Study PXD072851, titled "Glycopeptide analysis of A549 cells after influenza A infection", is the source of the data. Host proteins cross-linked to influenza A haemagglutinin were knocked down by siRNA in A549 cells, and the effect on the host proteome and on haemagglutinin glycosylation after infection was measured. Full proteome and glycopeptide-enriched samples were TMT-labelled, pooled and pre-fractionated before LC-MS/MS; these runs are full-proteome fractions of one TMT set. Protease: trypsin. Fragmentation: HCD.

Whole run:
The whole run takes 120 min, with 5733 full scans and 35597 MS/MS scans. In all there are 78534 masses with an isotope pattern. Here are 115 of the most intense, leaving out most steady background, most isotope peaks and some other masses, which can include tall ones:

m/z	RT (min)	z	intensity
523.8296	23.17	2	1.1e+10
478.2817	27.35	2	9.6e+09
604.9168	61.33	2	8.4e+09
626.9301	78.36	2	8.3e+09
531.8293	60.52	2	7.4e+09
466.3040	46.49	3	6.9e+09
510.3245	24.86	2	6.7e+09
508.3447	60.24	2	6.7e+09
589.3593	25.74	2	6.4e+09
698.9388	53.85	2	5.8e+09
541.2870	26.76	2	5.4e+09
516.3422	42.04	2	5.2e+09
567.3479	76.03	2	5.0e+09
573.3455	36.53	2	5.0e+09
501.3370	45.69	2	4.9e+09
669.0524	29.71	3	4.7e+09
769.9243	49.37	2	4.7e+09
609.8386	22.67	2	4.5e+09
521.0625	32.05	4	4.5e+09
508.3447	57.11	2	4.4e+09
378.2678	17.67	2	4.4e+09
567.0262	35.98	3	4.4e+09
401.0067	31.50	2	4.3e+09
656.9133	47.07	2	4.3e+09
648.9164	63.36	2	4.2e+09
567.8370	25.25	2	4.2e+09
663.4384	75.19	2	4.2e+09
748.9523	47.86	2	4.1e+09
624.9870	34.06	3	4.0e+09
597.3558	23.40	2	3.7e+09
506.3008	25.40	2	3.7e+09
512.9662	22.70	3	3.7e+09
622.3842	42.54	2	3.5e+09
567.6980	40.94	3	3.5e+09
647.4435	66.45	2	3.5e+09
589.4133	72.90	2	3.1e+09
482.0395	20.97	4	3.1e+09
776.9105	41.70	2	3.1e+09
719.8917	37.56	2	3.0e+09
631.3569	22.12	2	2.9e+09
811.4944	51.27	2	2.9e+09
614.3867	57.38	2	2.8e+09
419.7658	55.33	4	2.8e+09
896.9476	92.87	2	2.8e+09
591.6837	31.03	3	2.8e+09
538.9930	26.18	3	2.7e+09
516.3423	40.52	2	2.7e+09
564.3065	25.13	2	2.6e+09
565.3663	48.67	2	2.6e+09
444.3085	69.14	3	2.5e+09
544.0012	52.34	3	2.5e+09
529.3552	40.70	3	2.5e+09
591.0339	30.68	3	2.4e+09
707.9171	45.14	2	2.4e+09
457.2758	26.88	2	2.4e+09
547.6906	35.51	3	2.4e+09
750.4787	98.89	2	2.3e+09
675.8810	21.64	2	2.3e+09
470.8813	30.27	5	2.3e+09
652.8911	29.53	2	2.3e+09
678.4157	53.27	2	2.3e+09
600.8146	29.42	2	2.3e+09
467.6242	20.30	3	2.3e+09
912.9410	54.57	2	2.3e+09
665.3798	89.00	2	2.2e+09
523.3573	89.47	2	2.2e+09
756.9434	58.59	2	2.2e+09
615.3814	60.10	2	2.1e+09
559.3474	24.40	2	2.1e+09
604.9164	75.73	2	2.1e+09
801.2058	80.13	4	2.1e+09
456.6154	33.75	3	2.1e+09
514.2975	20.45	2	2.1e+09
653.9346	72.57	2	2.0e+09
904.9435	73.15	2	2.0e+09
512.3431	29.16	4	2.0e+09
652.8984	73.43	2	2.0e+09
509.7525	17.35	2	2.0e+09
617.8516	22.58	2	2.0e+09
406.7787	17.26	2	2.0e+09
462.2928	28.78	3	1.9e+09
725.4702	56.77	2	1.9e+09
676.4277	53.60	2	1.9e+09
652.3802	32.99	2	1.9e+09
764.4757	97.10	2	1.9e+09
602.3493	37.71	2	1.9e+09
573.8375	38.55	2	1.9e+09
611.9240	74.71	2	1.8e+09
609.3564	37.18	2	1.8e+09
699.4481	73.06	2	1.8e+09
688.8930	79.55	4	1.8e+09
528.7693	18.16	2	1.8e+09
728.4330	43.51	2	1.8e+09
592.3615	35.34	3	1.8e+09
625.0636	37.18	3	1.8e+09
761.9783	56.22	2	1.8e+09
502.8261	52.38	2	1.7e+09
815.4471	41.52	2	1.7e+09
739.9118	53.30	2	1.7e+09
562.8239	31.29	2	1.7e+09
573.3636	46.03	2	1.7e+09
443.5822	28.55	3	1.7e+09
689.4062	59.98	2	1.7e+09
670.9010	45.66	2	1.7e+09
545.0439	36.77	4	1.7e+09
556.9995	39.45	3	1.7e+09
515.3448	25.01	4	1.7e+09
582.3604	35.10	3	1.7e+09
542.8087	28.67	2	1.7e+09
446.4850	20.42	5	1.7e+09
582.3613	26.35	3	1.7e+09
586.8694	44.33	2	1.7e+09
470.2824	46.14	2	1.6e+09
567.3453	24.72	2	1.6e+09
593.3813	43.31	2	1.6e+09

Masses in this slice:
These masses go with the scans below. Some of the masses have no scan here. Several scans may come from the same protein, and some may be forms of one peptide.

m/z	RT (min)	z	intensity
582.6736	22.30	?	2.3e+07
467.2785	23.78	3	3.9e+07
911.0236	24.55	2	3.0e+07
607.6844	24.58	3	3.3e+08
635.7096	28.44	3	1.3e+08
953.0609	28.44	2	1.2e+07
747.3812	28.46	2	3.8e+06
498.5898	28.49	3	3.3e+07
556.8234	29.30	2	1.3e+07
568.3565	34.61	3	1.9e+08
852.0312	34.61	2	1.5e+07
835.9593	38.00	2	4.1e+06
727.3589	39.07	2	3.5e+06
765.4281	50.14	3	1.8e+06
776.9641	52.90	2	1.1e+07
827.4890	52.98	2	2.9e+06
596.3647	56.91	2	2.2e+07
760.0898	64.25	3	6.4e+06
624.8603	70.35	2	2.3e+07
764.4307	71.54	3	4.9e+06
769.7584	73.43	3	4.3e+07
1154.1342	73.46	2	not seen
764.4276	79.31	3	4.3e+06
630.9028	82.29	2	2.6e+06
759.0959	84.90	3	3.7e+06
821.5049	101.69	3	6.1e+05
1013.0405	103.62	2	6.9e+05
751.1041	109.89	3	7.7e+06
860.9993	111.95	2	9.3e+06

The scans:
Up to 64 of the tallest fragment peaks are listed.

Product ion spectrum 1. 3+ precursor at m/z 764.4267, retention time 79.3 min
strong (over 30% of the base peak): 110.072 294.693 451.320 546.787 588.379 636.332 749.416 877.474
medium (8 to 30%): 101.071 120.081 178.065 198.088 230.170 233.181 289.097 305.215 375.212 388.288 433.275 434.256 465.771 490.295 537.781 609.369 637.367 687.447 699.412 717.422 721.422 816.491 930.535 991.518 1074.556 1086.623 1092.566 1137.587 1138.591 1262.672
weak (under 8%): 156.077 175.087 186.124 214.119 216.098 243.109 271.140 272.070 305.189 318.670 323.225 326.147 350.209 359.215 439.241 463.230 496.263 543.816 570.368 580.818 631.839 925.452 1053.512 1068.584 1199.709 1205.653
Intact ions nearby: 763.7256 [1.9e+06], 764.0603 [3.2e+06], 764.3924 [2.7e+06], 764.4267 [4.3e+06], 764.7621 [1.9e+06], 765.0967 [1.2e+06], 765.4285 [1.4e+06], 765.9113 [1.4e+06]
Interpretation: (+304.21)-EW(+15.99)IQNTLGVNVEHK(+304.21)
Confidence in the match: probable, 90%
Protein: Alkyldihydroxyacetonephosphate synthase, peroxisomal (AGPS, O00116)
Explained peaks:
  451.32 y1
  588.38 y2
  294.69 y2++
  717.42 y3
  359.22 y3++
  816.49 y4
  930.54 y5
  465.77 y5++
  1086.62 y7
  543.82 y7++
  1199.71 y8
  434.26 b1
  636.33 b2
  749.42 b3
  877.47 b4
  991.52 b5
  1092.57 b6
  1205.65 b7
  1262.67 b8
  570.37 y2-H2O
  699.41 y3-H2O
  350.21 y3-H2O++
  1074.56 b6-H2O
  721.42 a3
  186.12 internal VN-CO
  198.09 internal NT-H2O
  214.12 internal VN
  216.10 internal NT
  243.11 internal QN
  271.14 internal GVN
  101.07 imm. Q
  110.07 imm. H
  305.22 cleaved tag

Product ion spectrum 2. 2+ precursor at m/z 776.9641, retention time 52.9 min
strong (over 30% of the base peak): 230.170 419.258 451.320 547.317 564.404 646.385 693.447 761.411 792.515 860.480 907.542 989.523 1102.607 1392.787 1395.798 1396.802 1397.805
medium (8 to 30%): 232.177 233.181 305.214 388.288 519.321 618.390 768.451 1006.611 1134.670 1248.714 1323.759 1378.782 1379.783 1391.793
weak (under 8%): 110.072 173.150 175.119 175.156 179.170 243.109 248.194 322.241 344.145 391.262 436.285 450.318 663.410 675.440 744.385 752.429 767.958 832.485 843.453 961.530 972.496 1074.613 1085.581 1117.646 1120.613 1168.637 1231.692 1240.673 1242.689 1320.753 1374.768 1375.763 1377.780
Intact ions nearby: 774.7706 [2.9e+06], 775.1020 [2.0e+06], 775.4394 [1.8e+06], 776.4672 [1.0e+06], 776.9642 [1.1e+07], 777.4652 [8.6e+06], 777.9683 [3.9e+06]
Interpretation: (+304.21)-NQVDVEIK(+304.21)
Confidence in the match: confident, 99%
Protein: Rac GTPase-activating protein 1 (RACGAP1, Q9H0H5)
Explained peaks:
  451.32 y1
  564.40 y2
  693.45 y3
  792.52 y4
  907.54 y5
  1006.61 y6
  1134.67 y7
  419.26 b1
  547.32 b2
  646.39 b3
  761.41 b4
  860.48 b5
  989.52 b6
  1102.61 b7
  675.44 y3-H2O
  1117.65 y7-NH3
  744.39 b4-NH3
  843.45 b5-NH3
  972.50 b6-NH3
  1085.58 b7-NH3
  391.26 a1
  519.32 a2
  618.39 a3
  832.49 a5
  961.53 a6
  1074.61 a7
  767.96 parent-H2O++
  768.45 parent-NH3++
  344.15 internal DVE
  305.21 cleaved tag

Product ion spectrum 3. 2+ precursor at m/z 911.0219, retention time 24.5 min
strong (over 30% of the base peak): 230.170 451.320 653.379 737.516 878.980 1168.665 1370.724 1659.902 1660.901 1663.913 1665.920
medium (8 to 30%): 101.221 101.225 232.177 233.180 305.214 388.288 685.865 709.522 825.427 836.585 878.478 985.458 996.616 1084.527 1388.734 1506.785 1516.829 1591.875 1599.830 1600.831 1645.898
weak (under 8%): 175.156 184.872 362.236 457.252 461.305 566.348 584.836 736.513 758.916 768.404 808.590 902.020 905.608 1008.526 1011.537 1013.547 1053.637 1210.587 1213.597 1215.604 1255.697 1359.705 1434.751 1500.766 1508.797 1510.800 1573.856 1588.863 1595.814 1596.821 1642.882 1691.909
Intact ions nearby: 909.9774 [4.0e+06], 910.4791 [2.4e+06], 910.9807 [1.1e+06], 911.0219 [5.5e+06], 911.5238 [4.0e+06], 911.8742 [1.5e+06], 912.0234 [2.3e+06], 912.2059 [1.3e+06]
Interpretation: (+304.21)-K(+304.21)VC(+57.02)GDSDK(+304.21)
Confidence in the match: confident, 99%
Protein: T-complex protein 1 subunit zeta (CCT6A, P40227)
Explained peaks:
  451.32 y1
  566.35 y2
  653.38 y3
  768.40 y4
  825.43 y5
  985.46 y6
  1084.53 y7
  737.52 b1
  836.59 b2
  996.62 b3
  1053.64 b4
  1168.67 b5
  584.84 b5++
  1255.70 b6
  1370.72 b7
  685.87 b7++
  709.52 a1
  808.59 a2
  902.02 parent-H2O++
  305.21 cleaved tag

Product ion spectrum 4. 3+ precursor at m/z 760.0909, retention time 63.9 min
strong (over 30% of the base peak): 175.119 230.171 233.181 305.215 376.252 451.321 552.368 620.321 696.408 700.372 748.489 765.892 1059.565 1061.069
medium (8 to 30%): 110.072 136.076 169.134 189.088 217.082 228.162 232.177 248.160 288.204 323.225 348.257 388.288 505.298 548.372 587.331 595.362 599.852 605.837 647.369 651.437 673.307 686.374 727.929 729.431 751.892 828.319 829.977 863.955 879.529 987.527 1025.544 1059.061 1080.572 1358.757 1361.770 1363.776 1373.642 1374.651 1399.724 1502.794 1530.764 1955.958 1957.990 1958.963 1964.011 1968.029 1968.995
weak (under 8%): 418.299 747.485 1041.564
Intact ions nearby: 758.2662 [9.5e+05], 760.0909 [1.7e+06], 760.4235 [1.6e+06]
Interpretation: (+304.21)-AEDK(+304.21)EW(+31.99)MPVTK(+304.21)
Confidence in the match: probable, 90%
Protein: Small ribosomal subunit protein uS5 (RPS2, P15880)
Explained peaks:
  451.32 y1
  552.37 y2
  651.44 y3
  748.49 y4
  879.53 y5
  829.98 y8++
  376.25 b1
  505.30 b2
  620.32 b3
  1399.72 b6
  700.37 b6++
  1530.76 b7
  765.89 b7++
  863.96 b9++
  1080.57 y6-NH3
  348.26 a1
  305.22 cleaved tag

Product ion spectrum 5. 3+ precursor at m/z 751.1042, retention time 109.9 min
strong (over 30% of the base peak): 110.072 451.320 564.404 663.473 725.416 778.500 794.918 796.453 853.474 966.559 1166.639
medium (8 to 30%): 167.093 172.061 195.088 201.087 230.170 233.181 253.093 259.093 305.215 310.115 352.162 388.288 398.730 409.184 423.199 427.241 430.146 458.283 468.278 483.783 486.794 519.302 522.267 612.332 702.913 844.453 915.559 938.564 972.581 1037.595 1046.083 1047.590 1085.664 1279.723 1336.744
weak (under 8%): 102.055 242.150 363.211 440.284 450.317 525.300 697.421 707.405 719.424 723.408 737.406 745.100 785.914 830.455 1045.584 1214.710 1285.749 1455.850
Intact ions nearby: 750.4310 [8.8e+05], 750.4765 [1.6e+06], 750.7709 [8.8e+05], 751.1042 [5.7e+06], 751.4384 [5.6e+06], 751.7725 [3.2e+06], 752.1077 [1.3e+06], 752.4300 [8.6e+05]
Interpretation: (+304.21)-YGSIAGLAELGHDVIK(+304.21)
Confidence in the match: confident, 99%
Protein: Transcription initiation factor TFIID subunit 6 (TAF6, P49848)
Explained peaks:
  451.32 y1
  564.40 y2
  663.47 y3
  778.50 y4
  915.56 y5
  458.28 y5++
  972.58 y6
  486.79 y6++
  1085.66 y7
  1214.71 y8
  1285.75 y9
  1455.85 y11
  468.28 b1
  525.30 b2
  612.33 b3
  725.42 b4
  796.45 b5
  853.47 b6
  966.56 b7
  1037.60 b8
  1166.64 b9
  1279.72 b10
  1336.74 b11
  737.41 b12++
  794.92 b13++
  844.45 b14++
  719.42 y11-H2O++
  707.41 b4-H2O
  785.91 b13-H2O++
  440.28 a1
  697.42 a4
  938.56 a7
  745.10 parent-H2O+++
  167.09 internal GH-CO
  195.09 internal GH
  201.09 internal AE
  242.15 internal IAG
  253.09 internal HD
  310.12 internal GHD
  352.16 internal HDV
  409.18 internal GHDV
  423.20 internal LGHD
  102.06 imm. E
  110.07 imm. H
  305.22 cleaved tag

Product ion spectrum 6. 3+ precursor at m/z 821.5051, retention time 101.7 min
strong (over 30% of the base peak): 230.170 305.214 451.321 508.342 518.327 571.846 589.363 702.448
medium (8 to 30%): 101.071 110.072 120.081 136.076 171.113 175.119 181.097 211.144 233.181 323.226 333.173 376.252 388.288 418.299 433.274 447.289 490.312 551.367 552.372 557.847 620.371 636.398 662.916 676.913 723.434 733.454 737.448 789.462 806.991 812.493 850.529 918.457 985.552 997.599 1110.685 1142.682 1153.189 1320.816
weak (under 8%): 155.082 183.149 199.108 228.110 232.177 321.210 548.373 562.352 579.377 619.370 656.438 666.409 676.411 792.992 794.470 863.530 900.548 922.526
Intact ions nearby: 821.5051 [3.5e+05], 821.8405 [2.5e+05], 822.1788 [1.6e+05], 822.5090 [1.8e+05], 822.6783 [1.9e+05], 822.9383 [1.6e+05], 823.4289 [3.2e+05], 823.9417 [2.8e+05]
Interpretation: (+304.21)-QNK(+304.21)YPILFLTQGK(+304.21)
Confidence in the match: confident, 99%
Protein: Glycerophosphocholine phosphodiesterase GPCPD1 (GPCPD1, Q9NPB8)
Explained peaks:
  451.32 y1
  508.34 y2
  636.40 y3
  737.45 y4
  850.53 y5
  997.60 y6
  1110.69 y7
  1320.82 y9
  433.27 b1
  490.31 b3++
  1142.68 b4
  571.85 b4++
  620.37 b5++
  676.91 b6++
  733.45 b7++
  806.99 b8++
  863.53 b9++
  619.37 y3-NH3
  101.07 imm. Q
  120.08 imm. F
  136.08 imm. Y
  305.21 cleaved tag

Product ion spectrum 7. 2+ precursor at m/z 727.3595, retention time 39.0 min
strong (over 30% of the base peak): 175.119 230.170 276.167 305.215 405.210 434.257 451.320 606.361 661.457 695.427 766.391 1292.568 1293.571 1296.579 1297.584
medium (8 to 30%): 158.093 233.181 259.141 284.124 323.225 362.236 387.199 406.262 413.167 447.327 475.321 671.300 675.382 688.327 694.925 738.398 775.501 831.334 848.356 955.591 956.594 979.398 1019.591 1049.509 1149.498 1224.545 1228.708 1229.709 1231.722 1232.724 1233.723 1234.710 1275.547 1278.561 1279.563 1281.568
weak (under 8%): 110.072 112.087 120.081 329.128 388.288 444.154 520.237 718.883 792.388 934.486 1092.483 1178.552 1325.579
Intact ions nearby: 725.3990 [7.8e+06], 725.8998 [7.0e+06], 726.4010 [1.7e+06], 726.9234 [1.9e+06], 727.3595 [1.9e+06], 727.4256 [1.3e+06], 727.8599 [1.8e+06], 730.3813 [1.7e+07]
Interpretation: (+304.21)-GLMC(+57.02)PADETR
Confidence in the match: confident, 99%
Protein: Alkyldihydroxyacetonephosphate synthase, peroxisomal (AGPS, O00116)
Explained peaks:
  175.12 y1
  276.17 y2
  405.21 y3
  520.24 y4
  688.33 y6
  848.36 y7
  979.40 y8
  1092.48 y9
  362.24 b1
  475.32 b2
  606.36 b3
  766.39 b4
  934.49 b6
  1049.51 b7
  1178.55 b8
  158.09 y1-NH3
  259.14 y2-NH3
  387.20 y3-H2O
  671.30 y6-NH3
  831.33 y7-NH3
  447.33 a2
  738.40 a4
  284.12 internal PAD
  329.13 internal C(+57.02)PA
  413.17 internal PADE
  444.15 internal C(+57.02)PAD
  112.09 imm. R-NH3
  305.22 cleaved tag

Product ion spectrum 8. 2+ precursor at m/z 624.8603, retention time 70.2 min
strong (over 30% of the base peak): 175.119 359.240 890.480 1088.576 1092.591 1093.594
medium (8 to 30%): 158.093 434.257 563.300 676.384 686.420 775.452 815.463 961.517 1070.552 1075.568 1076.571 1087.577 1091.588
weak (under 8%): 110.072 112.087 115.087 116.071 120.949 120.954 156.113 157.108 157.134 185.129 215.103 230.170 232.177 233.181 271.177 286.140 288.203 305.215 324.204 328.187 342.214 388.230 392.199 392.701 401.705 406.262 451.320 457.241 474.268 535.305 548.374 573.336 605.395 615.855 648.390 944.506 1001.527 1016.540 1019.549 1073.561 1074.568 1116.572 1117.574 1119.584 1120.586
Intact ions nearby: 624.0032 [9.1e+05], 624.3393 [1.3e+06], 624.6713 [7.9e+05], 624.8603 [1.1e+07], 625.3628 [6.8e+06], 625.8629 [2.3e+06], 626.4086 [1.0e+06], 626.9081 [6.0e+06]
Interpretation: (+304.21)-EELVDALR
Confidence in the match: confident, 99%
Protein: Mitochondrial mRNA pseudouridine synthase RPUSD3 (RPUSD3, Q6P087)
Explained peaks:
  175.12 y1
  288.20 y2
  359.24 y3
  474.27 y4
  573.34 y5
  686.42 y6
  815.46 y7
  434.26 b1
  563.30 b2
  676.38 b3
  775.45 b4
  890.48 b5
  961.52 b6
  157.11 y1-H2O
  158.09 y1-NH3
  271.18 y2-NH3
  342.21 y3-NH3
  457.24 y4-NH3
  406.26 a1
  535.31 a2
  648.39 a3
  615.86 parent-H2O++
  157.13 internal AL-CO
  185.13 internal AL
  215.10 internal VD
  286.14 internal VDA
  328.19 internal LVD
  112.09 imm. R-NH3
  305.22 cleaved tag

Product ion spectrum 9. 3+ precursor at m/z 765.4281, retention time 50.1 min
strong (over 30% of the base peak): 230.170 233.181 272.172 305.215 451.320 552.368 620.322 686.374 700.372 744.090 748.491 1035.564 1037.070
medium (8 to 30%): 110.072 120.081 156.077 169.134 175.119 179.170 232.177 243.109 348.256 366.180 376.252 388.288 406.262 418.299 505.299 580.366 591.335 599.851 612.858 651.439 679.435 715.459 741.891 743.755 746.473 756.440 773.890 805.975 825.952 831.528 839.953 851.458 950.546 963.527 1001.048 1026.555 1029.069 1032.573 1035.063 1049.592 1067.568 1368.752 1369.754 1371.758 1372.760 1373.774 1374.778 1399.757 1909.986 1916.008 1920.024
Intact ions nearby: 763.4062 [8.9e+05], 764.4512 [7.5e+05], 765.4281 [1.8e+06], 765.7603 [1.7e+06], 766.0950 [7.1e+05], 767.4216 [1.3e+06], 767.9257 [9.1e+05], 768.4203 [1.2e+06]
Against scan 4, this peptide measures about 16.01 Da heavier. Recurring here: scan 4's b1, b2, b3, b6++, y1, y2, y3 and y4. Shifted by that mass, divided by the ion's charge: that scan's b7++ to 773.89.
Interpretation: (+304.21)-AEDK(+304.21)EW(+31.99)M(+15.99)PVTK(+304.21)
Confidence in the match: probable, 90%
Protein: Small ribosomal subunit protein uS5 (RPS2, P15880)
Explained peaks:
  451.32 y1
  552.37 y2
  651.44 y3
  748.49 y4
  376.25 b1
  505.30 b2
  620.32 b3
  591.34 b5++
  700.37 b6++
  773.89 b7++
  831.53 y5-CH4SO
  1049.59 y6-CH4SO
  348.26 a1
  744.09 parent-CH4SO+++
  305.22 cleaved tag

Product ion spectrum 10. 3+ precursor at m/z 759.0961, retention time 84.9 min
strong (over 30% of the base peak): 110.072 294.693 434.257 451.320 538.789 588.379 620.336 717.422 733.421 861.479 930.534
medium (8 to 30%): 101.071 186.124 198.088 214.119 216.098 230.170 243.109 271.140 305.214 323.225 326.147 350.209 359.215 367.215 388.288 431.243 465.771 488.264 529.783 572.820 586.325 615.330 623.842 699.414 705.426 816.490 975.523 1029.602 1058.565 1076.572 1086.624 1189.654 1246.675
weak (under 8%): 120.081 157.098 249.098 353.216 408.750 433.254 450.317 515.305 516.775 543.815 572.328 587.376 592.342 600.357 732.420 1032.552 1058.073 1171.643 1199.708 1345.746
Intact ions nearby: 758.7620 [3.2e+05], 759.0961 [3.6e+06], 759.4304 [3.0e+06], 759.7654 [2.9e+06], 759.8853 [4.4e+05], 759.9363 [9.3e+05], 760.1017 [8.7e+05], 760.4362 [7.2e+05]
Against scan 1, the neutral mass is about 15.99 Da lighter. Shared peaks include that scan's y3, y3++, y4, y5, y5++, y7, y7++ and y8. Moved by the same mass: scan 1's b2 to 620.34, b3 to 733.42, b4 to 861.48, b5 to 975.52, b6 to 1076.57.
Interpretation: (+304.21)-EWIQNTLGVNVEHK(+304.21)
Confidence in the match: confident, 99%
Protein: Alkyldihydroxyacetonephosphate synthase, peroxisomal (AGPS, O00116)
Explained peaks:
  451.32 y1
  588.38 y2
  294.69 y2++
  717.42 y3
  359.22 y3++
  816.49 y4
  408.75 y4++
  930.53 y5
  465.77 y5++
  1029.60 y6
  515.31 y6++
  1086.62 y7
  543.82 y7++
  1199.71 y8
  600.36 y8++
  434.26 b1
  620.34 b2
  733.42 b3
  861.48 b4
  975.52 b5
  1076.57 b6
  1189.65 b7
  1246.68 b8
  1345.75 b9
  699.41 y3-H2O
  350.21 y3-H2O++
  1058.57 b6-H2O
  1171.64 b7-H2O
  592.34 a2
  705.43 a3
  157.10 internal GV
  186.12 internal VN-CO
  198.09 internal NT-H2O
  214.12 internal VN
  216.10 internal NT
  243.11 internal QN
  271.14 internal GVN
  101.07 imm. Q
  110.07 imm. H
  305.21 cleaved tag

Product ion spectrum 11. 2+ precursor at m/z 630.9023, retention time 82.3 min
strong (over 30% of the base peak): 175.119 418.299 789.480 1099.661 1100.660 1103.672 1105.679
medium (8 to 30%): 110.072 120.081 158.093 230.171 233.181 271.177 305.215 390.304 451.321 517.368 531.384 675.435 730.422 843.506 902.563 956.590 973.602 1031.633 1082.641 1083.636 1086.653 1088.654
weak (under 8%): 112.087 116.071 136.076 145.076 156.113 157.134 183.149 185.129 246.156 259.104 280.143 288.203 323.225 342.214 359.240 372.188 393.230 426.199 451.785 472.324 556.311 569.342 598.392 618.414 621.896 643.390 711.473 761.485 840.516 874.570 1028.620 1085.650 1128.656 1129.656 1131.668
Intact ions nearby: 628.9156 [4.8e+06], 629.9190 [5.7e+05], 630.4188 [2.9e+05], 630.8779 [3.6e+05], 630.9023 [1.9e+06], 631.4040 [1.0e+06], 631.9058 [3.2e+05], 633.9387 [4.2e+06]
Interpretation: (+304.21)-LLSGNLALR
Confidence in the match: confident, 99%
Protein: Transmembrane protein 177 (TMEM177, Q53S58)
Explained peaks:
  175.12 y1
  288.20 y2
  359.24 y3
  472.32 y4
  643.39 y6
  730.42 y7
  843.51 y8
  418.30 b1
  531.38 b2
  618.41 b3
  675.44 b4
  789.48 b5
  902.56 b6
  973.60 b7
  158.09 y1-NH3
  271.18 y2-NH3
  342.21 y3-NH3
  569.34 y5-NH3
  390.30 a1
  761.49 a5
  874.57 a6
  621.90 parent-H2O++
  259.10 internal SGN
  372.19 internal LSGN
  112.09 imm. R-NH3
  305.22 cleaved tag

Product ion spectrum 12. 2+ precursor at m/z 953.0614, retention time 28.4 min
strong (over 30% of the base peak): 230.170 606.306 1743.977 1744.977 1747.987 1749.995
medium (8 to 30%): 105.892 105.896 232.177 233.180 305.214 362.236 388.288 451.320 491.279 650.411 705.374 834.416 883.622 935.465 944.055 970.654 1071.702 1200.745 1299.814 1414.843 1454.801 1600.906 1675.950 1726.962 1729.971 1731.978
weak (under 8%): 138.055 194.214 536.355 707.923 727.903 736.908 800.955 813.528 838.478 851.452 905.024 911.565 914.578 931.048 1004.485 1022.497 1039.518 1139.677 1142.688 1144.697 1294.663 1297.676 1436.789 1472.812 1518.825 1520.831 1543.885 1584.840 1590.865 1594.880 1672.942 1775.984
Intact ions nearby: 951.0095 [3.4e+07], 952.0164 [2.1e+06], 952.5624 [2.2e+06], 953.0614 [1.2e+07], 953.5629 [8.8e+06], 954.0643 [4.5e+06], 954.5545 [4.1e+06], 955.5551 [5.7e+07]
Interpretation: (+304.21)-GEDVETSK(+304.21)K(+304.21)
Confidence in the match: confident, 99%
Protein: Endothelial differentiation-related factor 1 (EDF1, O60869)
Explained peaks:
  451.32 y1
  883.62 y2
  970.65 y3
  1071.70 y4
  536.36 y4++
  1200.75 y5
  1299.81 y6
  650.41 y6++
  1414.84 y7
  707.92 y7++
  1543.89 y8
  362.24 b1
  491.28 b2
  606.31 b3
  705.37 b4
  834.42 b5
  935.47 b6
  1022.50 b7
  1454.80 b8
  727.90 b8++
  1004.49 b7-H2O
  1436.79 b8-H2O
  944.06 parent-H2O++
  305.21 cleaved tag

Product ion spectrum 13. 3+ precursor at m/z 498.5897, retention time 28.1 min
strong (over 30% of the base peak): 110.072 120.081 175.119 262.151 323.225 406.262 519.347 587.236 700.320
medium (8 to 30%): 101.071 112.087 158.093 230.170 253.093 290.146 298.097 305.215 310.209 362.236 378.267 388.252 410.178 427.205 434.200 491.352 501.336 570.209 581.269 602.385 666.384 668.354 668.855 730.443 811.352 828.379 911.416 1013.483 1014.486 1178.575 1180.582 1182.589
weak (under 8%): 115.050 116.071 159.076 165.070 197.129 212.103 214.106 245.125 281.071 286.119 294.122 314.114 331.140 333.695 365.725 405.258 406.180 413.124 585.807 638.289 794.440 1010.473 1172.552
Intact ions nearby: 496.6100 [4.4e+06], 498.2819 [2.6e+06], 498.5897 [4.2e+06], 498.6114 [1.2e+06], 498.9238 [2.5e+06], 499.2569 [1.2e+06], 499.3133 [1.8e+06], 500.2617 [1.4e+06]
Interpretation: (+304.21)-TIM(+15.99)QLC(+57.02)HDR
Confidence in the match: confident, 99%
Protein: DNA-directed RNA polymerases I, II, and III subunit RPABC1 (POLR2E, P19388)
Explained peaks:
  175.12 y1
  290.15 y2
  427.21 y3
  214.11 y3++
  587.24 y4
  294.12 y4++
  700.32 y5
  828.38 y6
  406.26 b1
  519.35 b2
  666.38 b3
  794.44 b4
  158.09 y1-NH3
  410.18 y3-NH3
  570.21 y4-NH3
  811.35 y6-NH3
  406.18 y6-NH3++
  911.42 y7-CH4SO
  501.34 b2-H2O
  602.39 b3-CH4SO
  730.44 b4-CH4SO
  378.27 a1
  491.35 a2
  253.09 internal HD
  298.10 internal C(+57.02)H
  413.12 internal C(+57.02)HD
  101.07 imm. Q
  110.07 imm. H
  112.09 imm. R-NH3
  305.22 cleaved tag

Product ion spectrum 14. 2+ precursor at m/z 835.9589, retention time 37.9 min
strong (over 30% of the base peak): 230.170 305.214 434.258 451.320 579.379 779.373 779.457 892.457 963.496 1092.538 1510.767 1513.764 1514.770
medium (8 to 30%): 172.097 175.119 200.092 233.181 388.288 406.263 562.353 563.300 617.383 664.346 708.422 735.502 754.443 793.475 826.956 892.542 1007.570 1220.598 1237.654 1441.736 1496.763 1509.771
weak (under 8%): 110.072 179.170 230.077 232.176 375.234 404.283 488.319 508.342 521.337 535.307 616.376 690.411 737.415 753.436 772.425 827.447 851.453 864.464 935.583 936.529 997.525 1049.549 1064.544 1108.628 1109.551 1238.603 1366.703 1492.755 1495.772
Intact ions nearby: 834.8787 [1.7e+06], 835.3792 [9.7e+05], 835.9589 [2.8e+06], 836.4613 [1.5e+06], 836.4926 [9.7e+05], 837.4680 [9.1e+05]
Interpretation: (+304.21)-EETDIAEQK(+304.21)
Confidence in the match: confident, 99%
Protein: CREB-binding protein (CREBBP, Q92793)
Explained peaks:
  451.32 y1
  579.38 y2
  708.42 y3
  779.46 y4
  892.54 y5
  1007.57 y6
  1108.63 y7
  1237.65 y8
  434.26 b1
  563.30 b2
  664.35 b3
  779.37 b4
  892.46 b5
  963.50 b6
  1092.54 b7
  1220.60 b8
  562.35 y2-NH3
  690.41 y3-H2O
  406.26 a1
  535.31 a2
  864.46 a5
  1064.54 a7
  826.96 parent-H2O++
  827.45 parent-NH3++
  305.21 cleaved tag

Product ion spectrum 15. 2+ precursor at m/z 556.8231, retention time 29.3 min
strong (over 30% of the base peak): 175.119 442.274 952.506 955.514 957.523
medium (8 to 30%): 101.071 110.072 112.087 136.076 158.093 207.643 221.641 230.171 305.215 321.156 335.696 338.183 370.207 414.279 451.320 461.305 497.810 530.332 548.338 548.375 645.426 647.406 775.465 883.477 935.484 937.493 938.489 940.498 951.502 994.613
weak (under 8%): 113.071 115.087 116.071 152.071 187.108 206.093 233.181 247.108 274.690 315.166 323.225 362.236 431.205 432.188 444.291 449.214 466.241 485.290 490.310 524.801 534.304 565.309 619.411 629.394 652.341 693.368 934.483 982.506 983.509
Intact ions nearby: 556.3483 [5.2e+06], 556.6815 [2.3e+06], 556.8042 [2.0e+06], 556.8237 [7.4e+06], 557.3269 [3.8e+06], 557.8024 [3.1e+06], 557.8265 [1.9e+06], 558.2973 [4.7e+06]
Interpretation: (+304.21)-GVSVQYR
Confidence in the match: confident, 99%
Protein: Glycerophosphocholine phosphodiesterase GPCPD1 (GPCPD1, Q9NPB8)
Explained peaks:
  175.12 y1
  338.18 y2
  466.24 y3
  565.31 y4
  652.34 y5
  362.24 b1
  461.31 b2
  548.34 b3
  647.41 b4
  775.47 b5
  158.09 y1-NH3
  321.16 y2-NH3
  449.21 y3-NH3
  530.33 b3-H2O
  629.39 b4-H2O
  619.41 a4
  315.17 internal SVQ
  101.07 imm. Q
  112.09 imm. R-NH3
  136.08 imm. Y
  305.22 cleaved tag

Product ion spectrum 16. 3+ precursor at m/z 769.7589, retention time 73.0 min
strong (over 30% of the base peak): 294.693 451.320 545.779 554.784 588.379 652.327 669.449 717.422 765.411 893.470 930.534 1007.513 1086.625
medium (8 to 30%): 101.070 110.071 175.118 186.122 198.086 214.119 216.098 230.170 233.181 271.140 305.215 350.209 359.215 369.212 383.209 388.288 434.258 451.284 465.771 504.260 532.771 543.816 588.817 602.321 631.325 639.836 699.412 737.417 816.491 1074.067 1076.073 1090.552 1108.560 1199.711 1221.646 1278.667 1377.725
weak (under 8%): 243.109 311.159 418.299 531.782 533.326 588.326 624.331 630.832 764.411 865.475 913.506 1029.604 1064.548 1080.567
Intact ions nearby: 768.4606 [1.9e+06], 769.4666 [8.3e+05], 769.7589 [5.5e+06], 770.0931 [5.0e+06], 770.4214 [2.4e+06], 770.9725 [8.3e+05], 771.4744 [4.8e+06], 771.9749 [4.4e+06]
Relative to scan 10, the neutral mass is about 31.99 Da heavier. Shared peaks include scan 10's y3++, y4, y5, y5++, y6, y7, y7++ and y8. Moved by the same mass: scan 10's b2 to 652.33, b3 to 765.41, b4 to 893.47, b5 to 1007.51, b6 to 1108.56.
Interpretation: (+304.21)-EW(+31.99)IQNTLGVNVEHK(+304.21)
Confidence in the match: probable, 90%
Protein: Alkyldihydroxyacetonephosphate synthase, peroxisomal (AGPS, O00116)
Explained peaks:
  451.32 y1
  588.38 y2
  294.69 y2++
  717.42 y3
  359.22 y3++
  816.49 y4
  930.53 y5
  465.77 y5++
  1029.60 y6
  1086.63 y7
  543.82 y7++
  1199.71 y8
  434.26 b1
  652.33 b2
  765.41 b3
  893.47 b4
  1007.51 b5
  1108.56 b6
  1221.65 b7
  1278.67 b8
  1377.73 b9
  699.41 y3-H2O
  350.21 y3-H2O++
  913.51 y5-NH3
  1090.55 b6-H2O
  624.33 a2
  737.42 a3
  865.48 a4
  1080.57 a6
  186.12 internal VN-CO
  198.09 internal NT-H2O
  214.12 internal VN
  216.10 internal NT
  243.11 internal QN
  271.14 internal GVN
  101.07 imm. Q
  110.07 imm. H
  305.22 cleaved tag

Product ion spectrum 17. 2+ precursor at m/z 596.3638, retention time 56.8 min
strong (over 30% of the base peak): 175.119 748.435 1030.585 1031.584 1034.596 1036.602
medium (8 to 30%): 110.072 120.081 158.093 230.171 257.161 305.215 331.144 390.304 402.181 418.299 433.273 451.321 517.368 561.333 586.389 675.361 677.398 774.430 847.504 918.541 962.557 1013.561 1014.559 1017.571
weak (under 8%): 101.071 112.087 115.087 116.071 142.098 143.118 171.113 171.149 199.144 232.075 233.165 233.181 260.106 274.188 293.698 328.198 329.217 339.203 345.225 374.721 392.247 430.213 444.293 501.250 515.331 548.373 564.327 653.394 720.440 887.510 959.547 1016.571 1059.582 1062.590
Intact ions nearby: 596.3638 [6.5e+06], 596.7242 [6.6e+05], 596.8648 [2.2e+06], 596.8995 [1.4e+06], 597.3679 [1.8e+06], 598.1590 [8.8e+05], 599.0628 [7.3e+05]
Interpretation: (+304.21)-LVC(+57.02)AVAVR
Confidence in the match: confident, 99%
Protein: Lipopolysaccharide-responsive and beige-like anchor protein (LRBA, P50851)
Explained peaks:
  175.12 y1
  274.19 y2
  345.23 y3
  444.29 y4
  515.33 y5
  675.36 y6
  774.43 y7
  418.30 b1
  517.37 b2
  677.40 b3
  748.44 b4
  847.50 b5
  918.54 b6
  158.09 y1-NH3
  257.16 y2-NH3
  328.20 y3-NH3
  390.30 a1
  720.44 a4
  331.14 internal VC(+57.02)A
  402.18 internal C(+57.02)AVA
  430.21 internal VC(+57.02)AV
  112.09 imm. R-NH3
  305.22 cleaved tag

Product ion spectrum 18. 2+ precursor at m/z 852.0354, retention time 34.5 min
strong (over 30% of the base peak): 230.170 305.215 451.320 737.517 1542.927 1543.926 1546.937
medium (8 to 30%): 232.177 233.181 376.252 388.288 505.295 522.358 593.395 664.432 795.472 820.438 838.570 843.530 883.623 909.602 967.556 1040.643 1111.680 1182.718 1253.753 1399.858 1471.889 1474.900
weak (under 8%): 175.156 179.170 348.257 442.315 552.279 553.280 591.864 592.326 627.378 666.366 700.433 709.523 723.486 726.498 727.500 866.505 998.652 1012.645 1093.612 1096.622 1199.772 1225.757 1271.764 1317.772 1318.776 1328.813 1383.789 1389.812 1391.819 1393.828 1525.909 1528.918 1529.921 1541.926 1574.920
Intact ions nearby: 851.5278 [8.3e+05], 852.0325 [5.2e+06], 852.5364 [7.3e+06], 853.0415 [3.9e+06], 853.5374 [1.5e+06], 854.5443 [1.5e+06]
Interpretation: (+304.21)-AESIDK(+304.21)K(+304.21)
Confidence in the match: probable, 90%
Protein: Charged multivesicular body protein 5 (CHMP5, Q9NZZ3)
Explained peaks:
  451.32 y1
  883.62 y2
  998.65 y3
  376.25 b1
  505.30 b2
  592.33 b3
  820.44 b5
  348.26 a1
  305.22 cleaved tag
Probably mixed in: (+304.21)-K(+304.21)TAMAAAK(+304.21) (2+), giving y2 522.36, y3 593.40, y4 664.43, y5 795.47, b2 838.57, y6 866.51, b3 909.60, y7 967.56, b4 1040.64, b5 1111.68, b6 1182.72, b7 1253.75

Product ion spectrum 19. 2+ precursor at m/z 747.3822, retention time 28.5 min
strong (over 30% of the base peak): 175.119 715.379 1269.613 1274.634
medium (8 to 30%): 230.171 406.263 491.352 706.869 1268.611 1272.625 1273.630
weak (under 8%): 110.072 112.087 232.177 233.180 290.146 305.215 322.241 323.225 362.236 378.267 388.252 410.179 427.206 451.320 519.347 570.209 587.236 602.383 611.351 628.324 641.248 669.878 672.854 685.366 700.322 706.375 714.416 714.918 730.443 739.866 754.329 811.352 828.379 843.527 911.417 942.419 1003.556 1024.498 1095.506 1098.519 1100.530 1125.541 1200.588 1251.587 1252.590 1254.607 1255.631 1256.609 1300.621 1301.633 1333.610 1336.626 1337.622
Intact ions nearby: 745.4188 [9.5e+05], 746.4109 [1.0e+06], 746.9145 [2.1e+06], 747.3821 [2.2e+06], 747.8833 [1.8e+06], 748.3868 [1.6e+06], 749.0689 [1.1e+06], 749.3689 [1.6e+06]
The same neutral mass as scan 13, at another charge and at about the same time. Shared peaks include that scan's b1, b2, y1, y2, y3, y4, y5 and y6.
Interpretation: (+304.21)-TIM(+15.99)QLC(+57.02)HDR
Confidence in the match: confident, 99%
Protein: DNA-directed RNA polymerases I, II, and III subunit RPABC1 (POLR2E, P19388)
Explained peaks:
  175.12 y1
  290.15 y2
  427.21 y3
  587.24 y4
  700.32 y5
  828.38 y6
  406.26 b1
  519.35 b2
  410.18 y3-NH3
  570.21 y4-NH3
  811.35 y6-NH3
  911.42 y7-CH4SO
  1024.50 y8-CH4SO
  602.38 b3-CH4SO
  730.44 b4-CH4SO
  843.53 b5-CH4SO
  1003.56 b6-CH4SO
  1301.63 b8-H2O
  378.27 a1
  491.35 a2
  715.38 parent-CH4SO++
  110.07 imm. H
  112.09 imm. R-NH3
  305.22 cleaved tag

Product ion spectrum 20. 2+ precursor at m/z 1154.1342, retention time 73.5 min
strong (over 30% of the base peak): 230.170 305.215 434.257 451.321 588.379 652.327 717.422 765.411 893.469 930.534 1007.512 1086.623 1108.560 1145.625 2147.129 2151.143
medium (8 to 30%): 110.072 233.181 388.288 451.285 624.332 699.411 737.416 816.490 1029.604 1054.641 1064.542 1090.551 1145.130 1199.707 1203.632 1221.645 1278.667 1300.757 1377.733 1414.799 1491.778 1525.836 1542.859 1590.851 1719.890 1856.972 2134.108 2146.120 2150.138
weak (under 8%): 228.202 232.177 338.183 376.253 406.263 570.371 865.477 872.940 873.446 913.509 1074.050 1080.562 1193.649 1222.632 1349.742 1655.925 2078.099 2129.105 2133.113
The same neutral mass as scan 16, in a different charge state and at about the same time. Recurring here: scan 16's y1, y2, y3, y4, y5, y6, y7 and y8.
Interpretation: (+304.21)-EW(+31.99)IQNTLGVNVEHK(+304.21)
Confidence in the match: probable, 90%
Protein: Alkyldihydroxyacetonephosphate synthase, peroxisomal (AGPS, O00116)
Explained peaks:
  451.32 y1
  588.38 y2
  717.42 y3
  816.49 y4
  930.53 y5
  1029.60 y6
  1086.62 y7
  1199.71 y8
  1300.76 y9
  1414.80 y10
  1542.86 y11
  434.26 b1
  652.33 b2
  765.41 b3
  893.47 b4
  1007.51 b5
  1108.56 b6
  1221.65 b7
  1278.67 b8
  1377.73 b9
  1491.78 b10
  1590.85 b11
  1719.89 b12
  570.37 y2-H2O
  699.41 y3-H2O
  913.51 y5-NH3
  1525.84 y11-NH3
  1090.55 b6-H2O
  1203.63 b7-H2O
  406.26 a1
  624.33 a2
  737.42 a3
  865.48 a4
  1080.56 a6
  1193.65 a7
  1349.74 a9
  1145.13 parent-H2O++
  1145.63 parent-NH3++
  110.07 imm. H
  305.22 cleaved tag

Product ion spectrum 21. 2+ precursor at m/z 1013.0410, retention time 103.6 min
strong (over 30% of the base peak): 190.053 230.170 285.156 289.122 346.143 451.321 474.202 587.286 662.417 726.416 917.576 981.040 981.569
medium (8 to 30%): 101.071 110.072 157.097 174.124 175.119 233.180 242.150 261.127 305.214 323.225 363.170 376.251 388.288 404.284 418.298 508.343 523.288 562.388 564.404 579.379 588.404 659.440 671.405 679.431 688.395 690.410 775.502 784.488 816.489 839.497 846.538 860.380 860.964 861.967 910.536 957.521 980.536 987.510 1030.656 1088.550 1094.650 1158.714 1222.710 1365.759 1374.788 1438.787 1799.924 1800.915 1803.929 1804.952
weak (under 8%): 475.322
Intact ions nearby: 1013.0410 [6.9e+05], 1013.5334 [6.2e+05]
Interpretation: (+42.01)-M(+15.99)VGQLSEGAIAAIM(+15.99)QK(+304.21)
Confidence in the match: confident, 99%
Protein: Replication protein A 70 kDa DNA-binding subunit (RPA1, P27694)
Explained peaks:
  451.32 y1
  579.38 y2
  726.42 y3
  839.50 y4
  910.54 y5
  981.57 y6
  1094.65 y7
  1222.71 y9
  1438.79 y11
  190.05 b1
  289.12 b2
  346.14 b3
  474.20 b4
  587.29 b5
  860.38 b8
  662.42 y3-CH4SO
  775.50 y4-CH4SO
  846.54 y5-CH4SO
  917.58 y6-CH4SO
  1030.66 y7-CH4SO
  1158.71 y9-CH4SO
  1374.79 y11-CH4SO
  523.29 b5-CH4SO
  261.13 a2
  981.04 parent-CH4SO++
  157.10 internal VG
  242.15 internal QL
  285.16 internal VGQ
  101.07 imm. Q
  305.21 cleaved tag

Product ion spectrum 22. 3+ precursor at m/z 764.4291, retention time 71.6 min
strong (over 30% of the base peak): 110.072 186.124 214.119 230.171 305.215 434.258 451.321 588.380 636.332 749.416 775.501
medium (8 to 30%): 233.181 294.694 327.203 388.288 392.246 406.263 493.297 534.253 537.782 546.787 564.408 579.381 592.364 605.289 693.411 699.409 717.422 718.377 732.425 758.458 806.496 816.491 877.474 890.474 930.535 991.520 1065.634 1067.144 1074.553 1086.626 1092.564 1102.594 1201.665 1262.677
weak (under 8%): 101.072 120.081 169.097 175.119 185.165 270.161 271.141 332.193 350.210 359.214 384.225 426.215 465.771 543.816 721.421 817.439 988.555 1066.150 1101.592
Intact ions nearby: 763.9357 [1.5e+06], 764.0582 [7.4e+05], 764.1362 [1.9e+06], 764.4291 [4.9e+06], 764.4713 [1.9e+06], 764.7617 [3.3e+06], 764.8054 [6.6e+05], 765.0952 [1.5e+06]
Same precursor as scan 1, but 8 min earlier. The peaks in common include scan 1's y2++, y3, y3++, y4, y5, y5++, y7 and y7++.
Interpretation: (+304.21)-EW(+15.99)IQNTLGVNVEHK(+304.21)
Confidence in the match: probable, 90%
Protein: Alkyldihydroxyacetonephosphate synthase, peroxisomal (AGPS, O00116)
Explained peaks:
  451.32 y1
  588.38 y2
  294.69 y2++
  717.42 y3
  359.21 y3++
  816.49 y4
  930.54 y5
  465.77 y5++
  1086.63 y7
  543.82 y7++
  434.26 b1
  636.33 b2
  749.42 b3
  877.47 b4
  991.52 b5
  1092.56 b6
  1262.68 b8
  699.41 y3-H2O
  350.21 y3-H2O++
  1074.55 b6-H2O
  406.26 a1
  721.42 a3
  186.12 internal VN-CO
  214.12 internal VN
  271.14 internal GVN
  384.23 internal LGVN
  101.07 imm. Q
  110.07 imm. H
  305.22 cleaved tag

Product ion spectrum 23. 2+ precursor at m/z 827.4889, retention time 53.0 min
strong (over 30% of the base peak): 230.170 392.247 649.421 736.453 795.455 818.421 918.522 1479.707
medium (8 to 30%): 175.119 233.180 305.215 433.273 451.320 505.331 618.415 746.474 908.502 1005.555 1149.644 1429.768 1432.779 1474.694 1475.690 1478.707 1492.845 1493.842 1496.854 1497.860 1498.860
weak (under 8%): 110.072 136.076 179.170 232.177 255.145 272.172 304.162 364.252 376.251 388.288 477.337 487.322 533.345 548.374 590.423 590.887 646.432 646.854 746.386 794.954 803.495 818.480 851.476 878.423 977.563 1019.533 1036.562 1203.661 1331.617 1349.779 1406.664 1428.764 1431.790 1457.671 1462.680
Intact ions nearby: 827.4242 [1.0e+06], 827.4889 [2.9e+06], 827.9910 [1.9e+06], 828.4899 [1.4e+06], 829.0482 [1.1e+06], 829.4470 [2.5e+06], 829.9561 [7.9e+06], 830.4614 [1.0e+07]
Interpretation: (+304.21)-SILQGDSPTK(+304.21)
Confidence in the match: confident, 99%
Protein: U2 snRNP-associated SURP motif-containing protein (U2SURP, O15042)
Explained peaks:
  451.32 y1
  649.42 y3
  736.45 y4
  851.48 y5
  908.50 y6
  1036.56 y7
  1149.64 y8
  392.25 b1
  505.33 b2
  618.42 b3
  746.47 b4
  803.50 b5
  918.52 b6
  1005.56 b7
  1203.66 b9
  1019.53 y7-NH3
  487.32 b2-H2O
  364.25 a1
  477.34 a2
  590.42 a3
  977.56 a7
  818.48 parent-H2O++
  305.22 cleaved tag

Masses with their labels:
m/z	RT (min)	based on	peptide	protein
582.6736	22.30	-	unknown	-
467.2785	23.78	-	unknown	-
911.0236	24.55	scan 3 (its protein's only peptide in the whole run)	(+304.21)-K(+304.21)VC(+57.02)GDSDK(+304.21)	CCT6A (rests on one peptide)
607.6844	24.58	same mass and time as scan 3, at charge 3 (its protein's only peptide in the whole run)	(+304.21)-K(+304.21)VC(+57.02)GDSDK(+304.21)	CCT6A (rests on one peptide)
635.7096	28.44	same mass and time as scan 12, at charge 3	(+304.21)-GEDVETSK(+304.21)K(+304.21)	EDF1
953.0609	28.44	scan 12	(+304.21)-GEDVETSK(+304.21)K(+304.21)	EDF1
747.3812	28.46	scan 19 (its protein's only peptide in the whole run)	(+304.21)-TIM(+15.99)QLC(+57.02)HDR	POLR2E (rests on one peptide)
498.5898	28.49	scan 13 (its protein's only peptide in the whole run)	(+304.21)-TIM(+15.99)QLC(+57.02)HDR	POLR2E (rests on one peptide)
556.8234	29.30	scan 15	(+304.21)-GVSVQYR	GPCPD1
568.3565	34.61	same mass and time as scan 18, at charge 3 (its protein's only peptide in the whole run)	(+304.21)-AESIDK(+304.21)K(+304.21)	CHMP5 (rests on one peptide)
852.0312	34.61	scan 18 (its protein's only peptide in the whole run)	(+304.21)-AESIDK(+304.21)K(+304.21)	CHMP5 (rests on one peptide)
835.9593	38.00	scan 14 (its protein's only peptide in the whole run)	(+304.21)-EETDIAEQK(+304.21)	CREBBP (rests on one peptide)
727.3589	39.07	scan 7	(+304.21)-GLMC(+57.02)PADETR	AGPS
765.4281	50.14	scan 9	(+304.21)-AEDK(+304.21)EW(+31.99)M(+15.99)PVTK(+304.21)	RPS2
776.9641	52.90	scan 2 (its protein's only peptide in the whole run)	(+304.21)-NQVDVEIK(+304.21)	RACGAP1 (rests on one peptide)
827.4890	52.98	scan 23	(+304.21)-SILQGDSPTK(+304.21)	U2SURP
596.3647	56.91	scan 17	(+304.21)-LVC(+57.02)AVAVR	LRBA
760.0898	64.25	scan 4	(+304.21)-AEDK(+304.21)EW(+31.99)MPVTK(+304.21)	RPS2
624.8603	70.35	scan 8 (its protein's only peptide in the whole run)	(+304.21)-EELVDALR	RPUSD3 (rests on one peptide)
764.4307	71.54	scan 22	(+304.21)-EW(+15.99)IQNTLGVNVEHK(+304.21)	AGPS
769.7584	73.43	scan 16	(+304.21)-EW(+31.99)IQNTLGVNVEHK(+304.21)	AGPS
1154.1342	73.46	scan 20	(+304.21)-EW(+31.99)IQNTLGVNVEHK(+304.21)	AGPS
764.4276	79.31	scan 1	(+304.21)-EW(+15.99)IQNTLGVNVEHK(+304.21)	AGPS
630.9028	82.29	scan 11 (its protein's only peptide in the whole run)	(+304.21)-LLSGNLALR	TMEM177 (rests on one peptide)
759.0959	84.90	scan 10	(+304.21)-EWIQNTLGVNVEHK(+304.21)	AGPS
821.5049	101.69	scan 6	(+304.21)-QNK(+304.21)YPILFLTQGK(+304.21)	GPCPD1
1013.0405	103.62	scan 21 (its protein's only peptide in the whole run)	(+42.01)-M(+15.99)VGQLSEGAIAAIM(+15.99)QK(+304.21)	RPA1 (rests on one peptide)
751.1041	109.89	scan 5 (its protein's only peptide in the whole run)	(+304.21)-YGSIAGLAELGHDVIK(+304.21)	TAF6 (rests on one peptide)
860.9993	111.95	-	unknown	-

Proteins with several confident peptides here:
- Scans 1, 7, 10, 16, 20 and 22: 2 peptides of Alkyldihydroxyacetonephosphate synthase, peroxisomal (AGPS, O00116). These scans cover residues 130-143 and 244-253 of its 658 residues.
- Scans 6 and 15: 2 peptides of Glycerophosphocholine phosphodiesterase GPCPD1 (GPCPD1, Q9NPB8). These scans cover residues 61-67 and 516-528 of its 672 residues.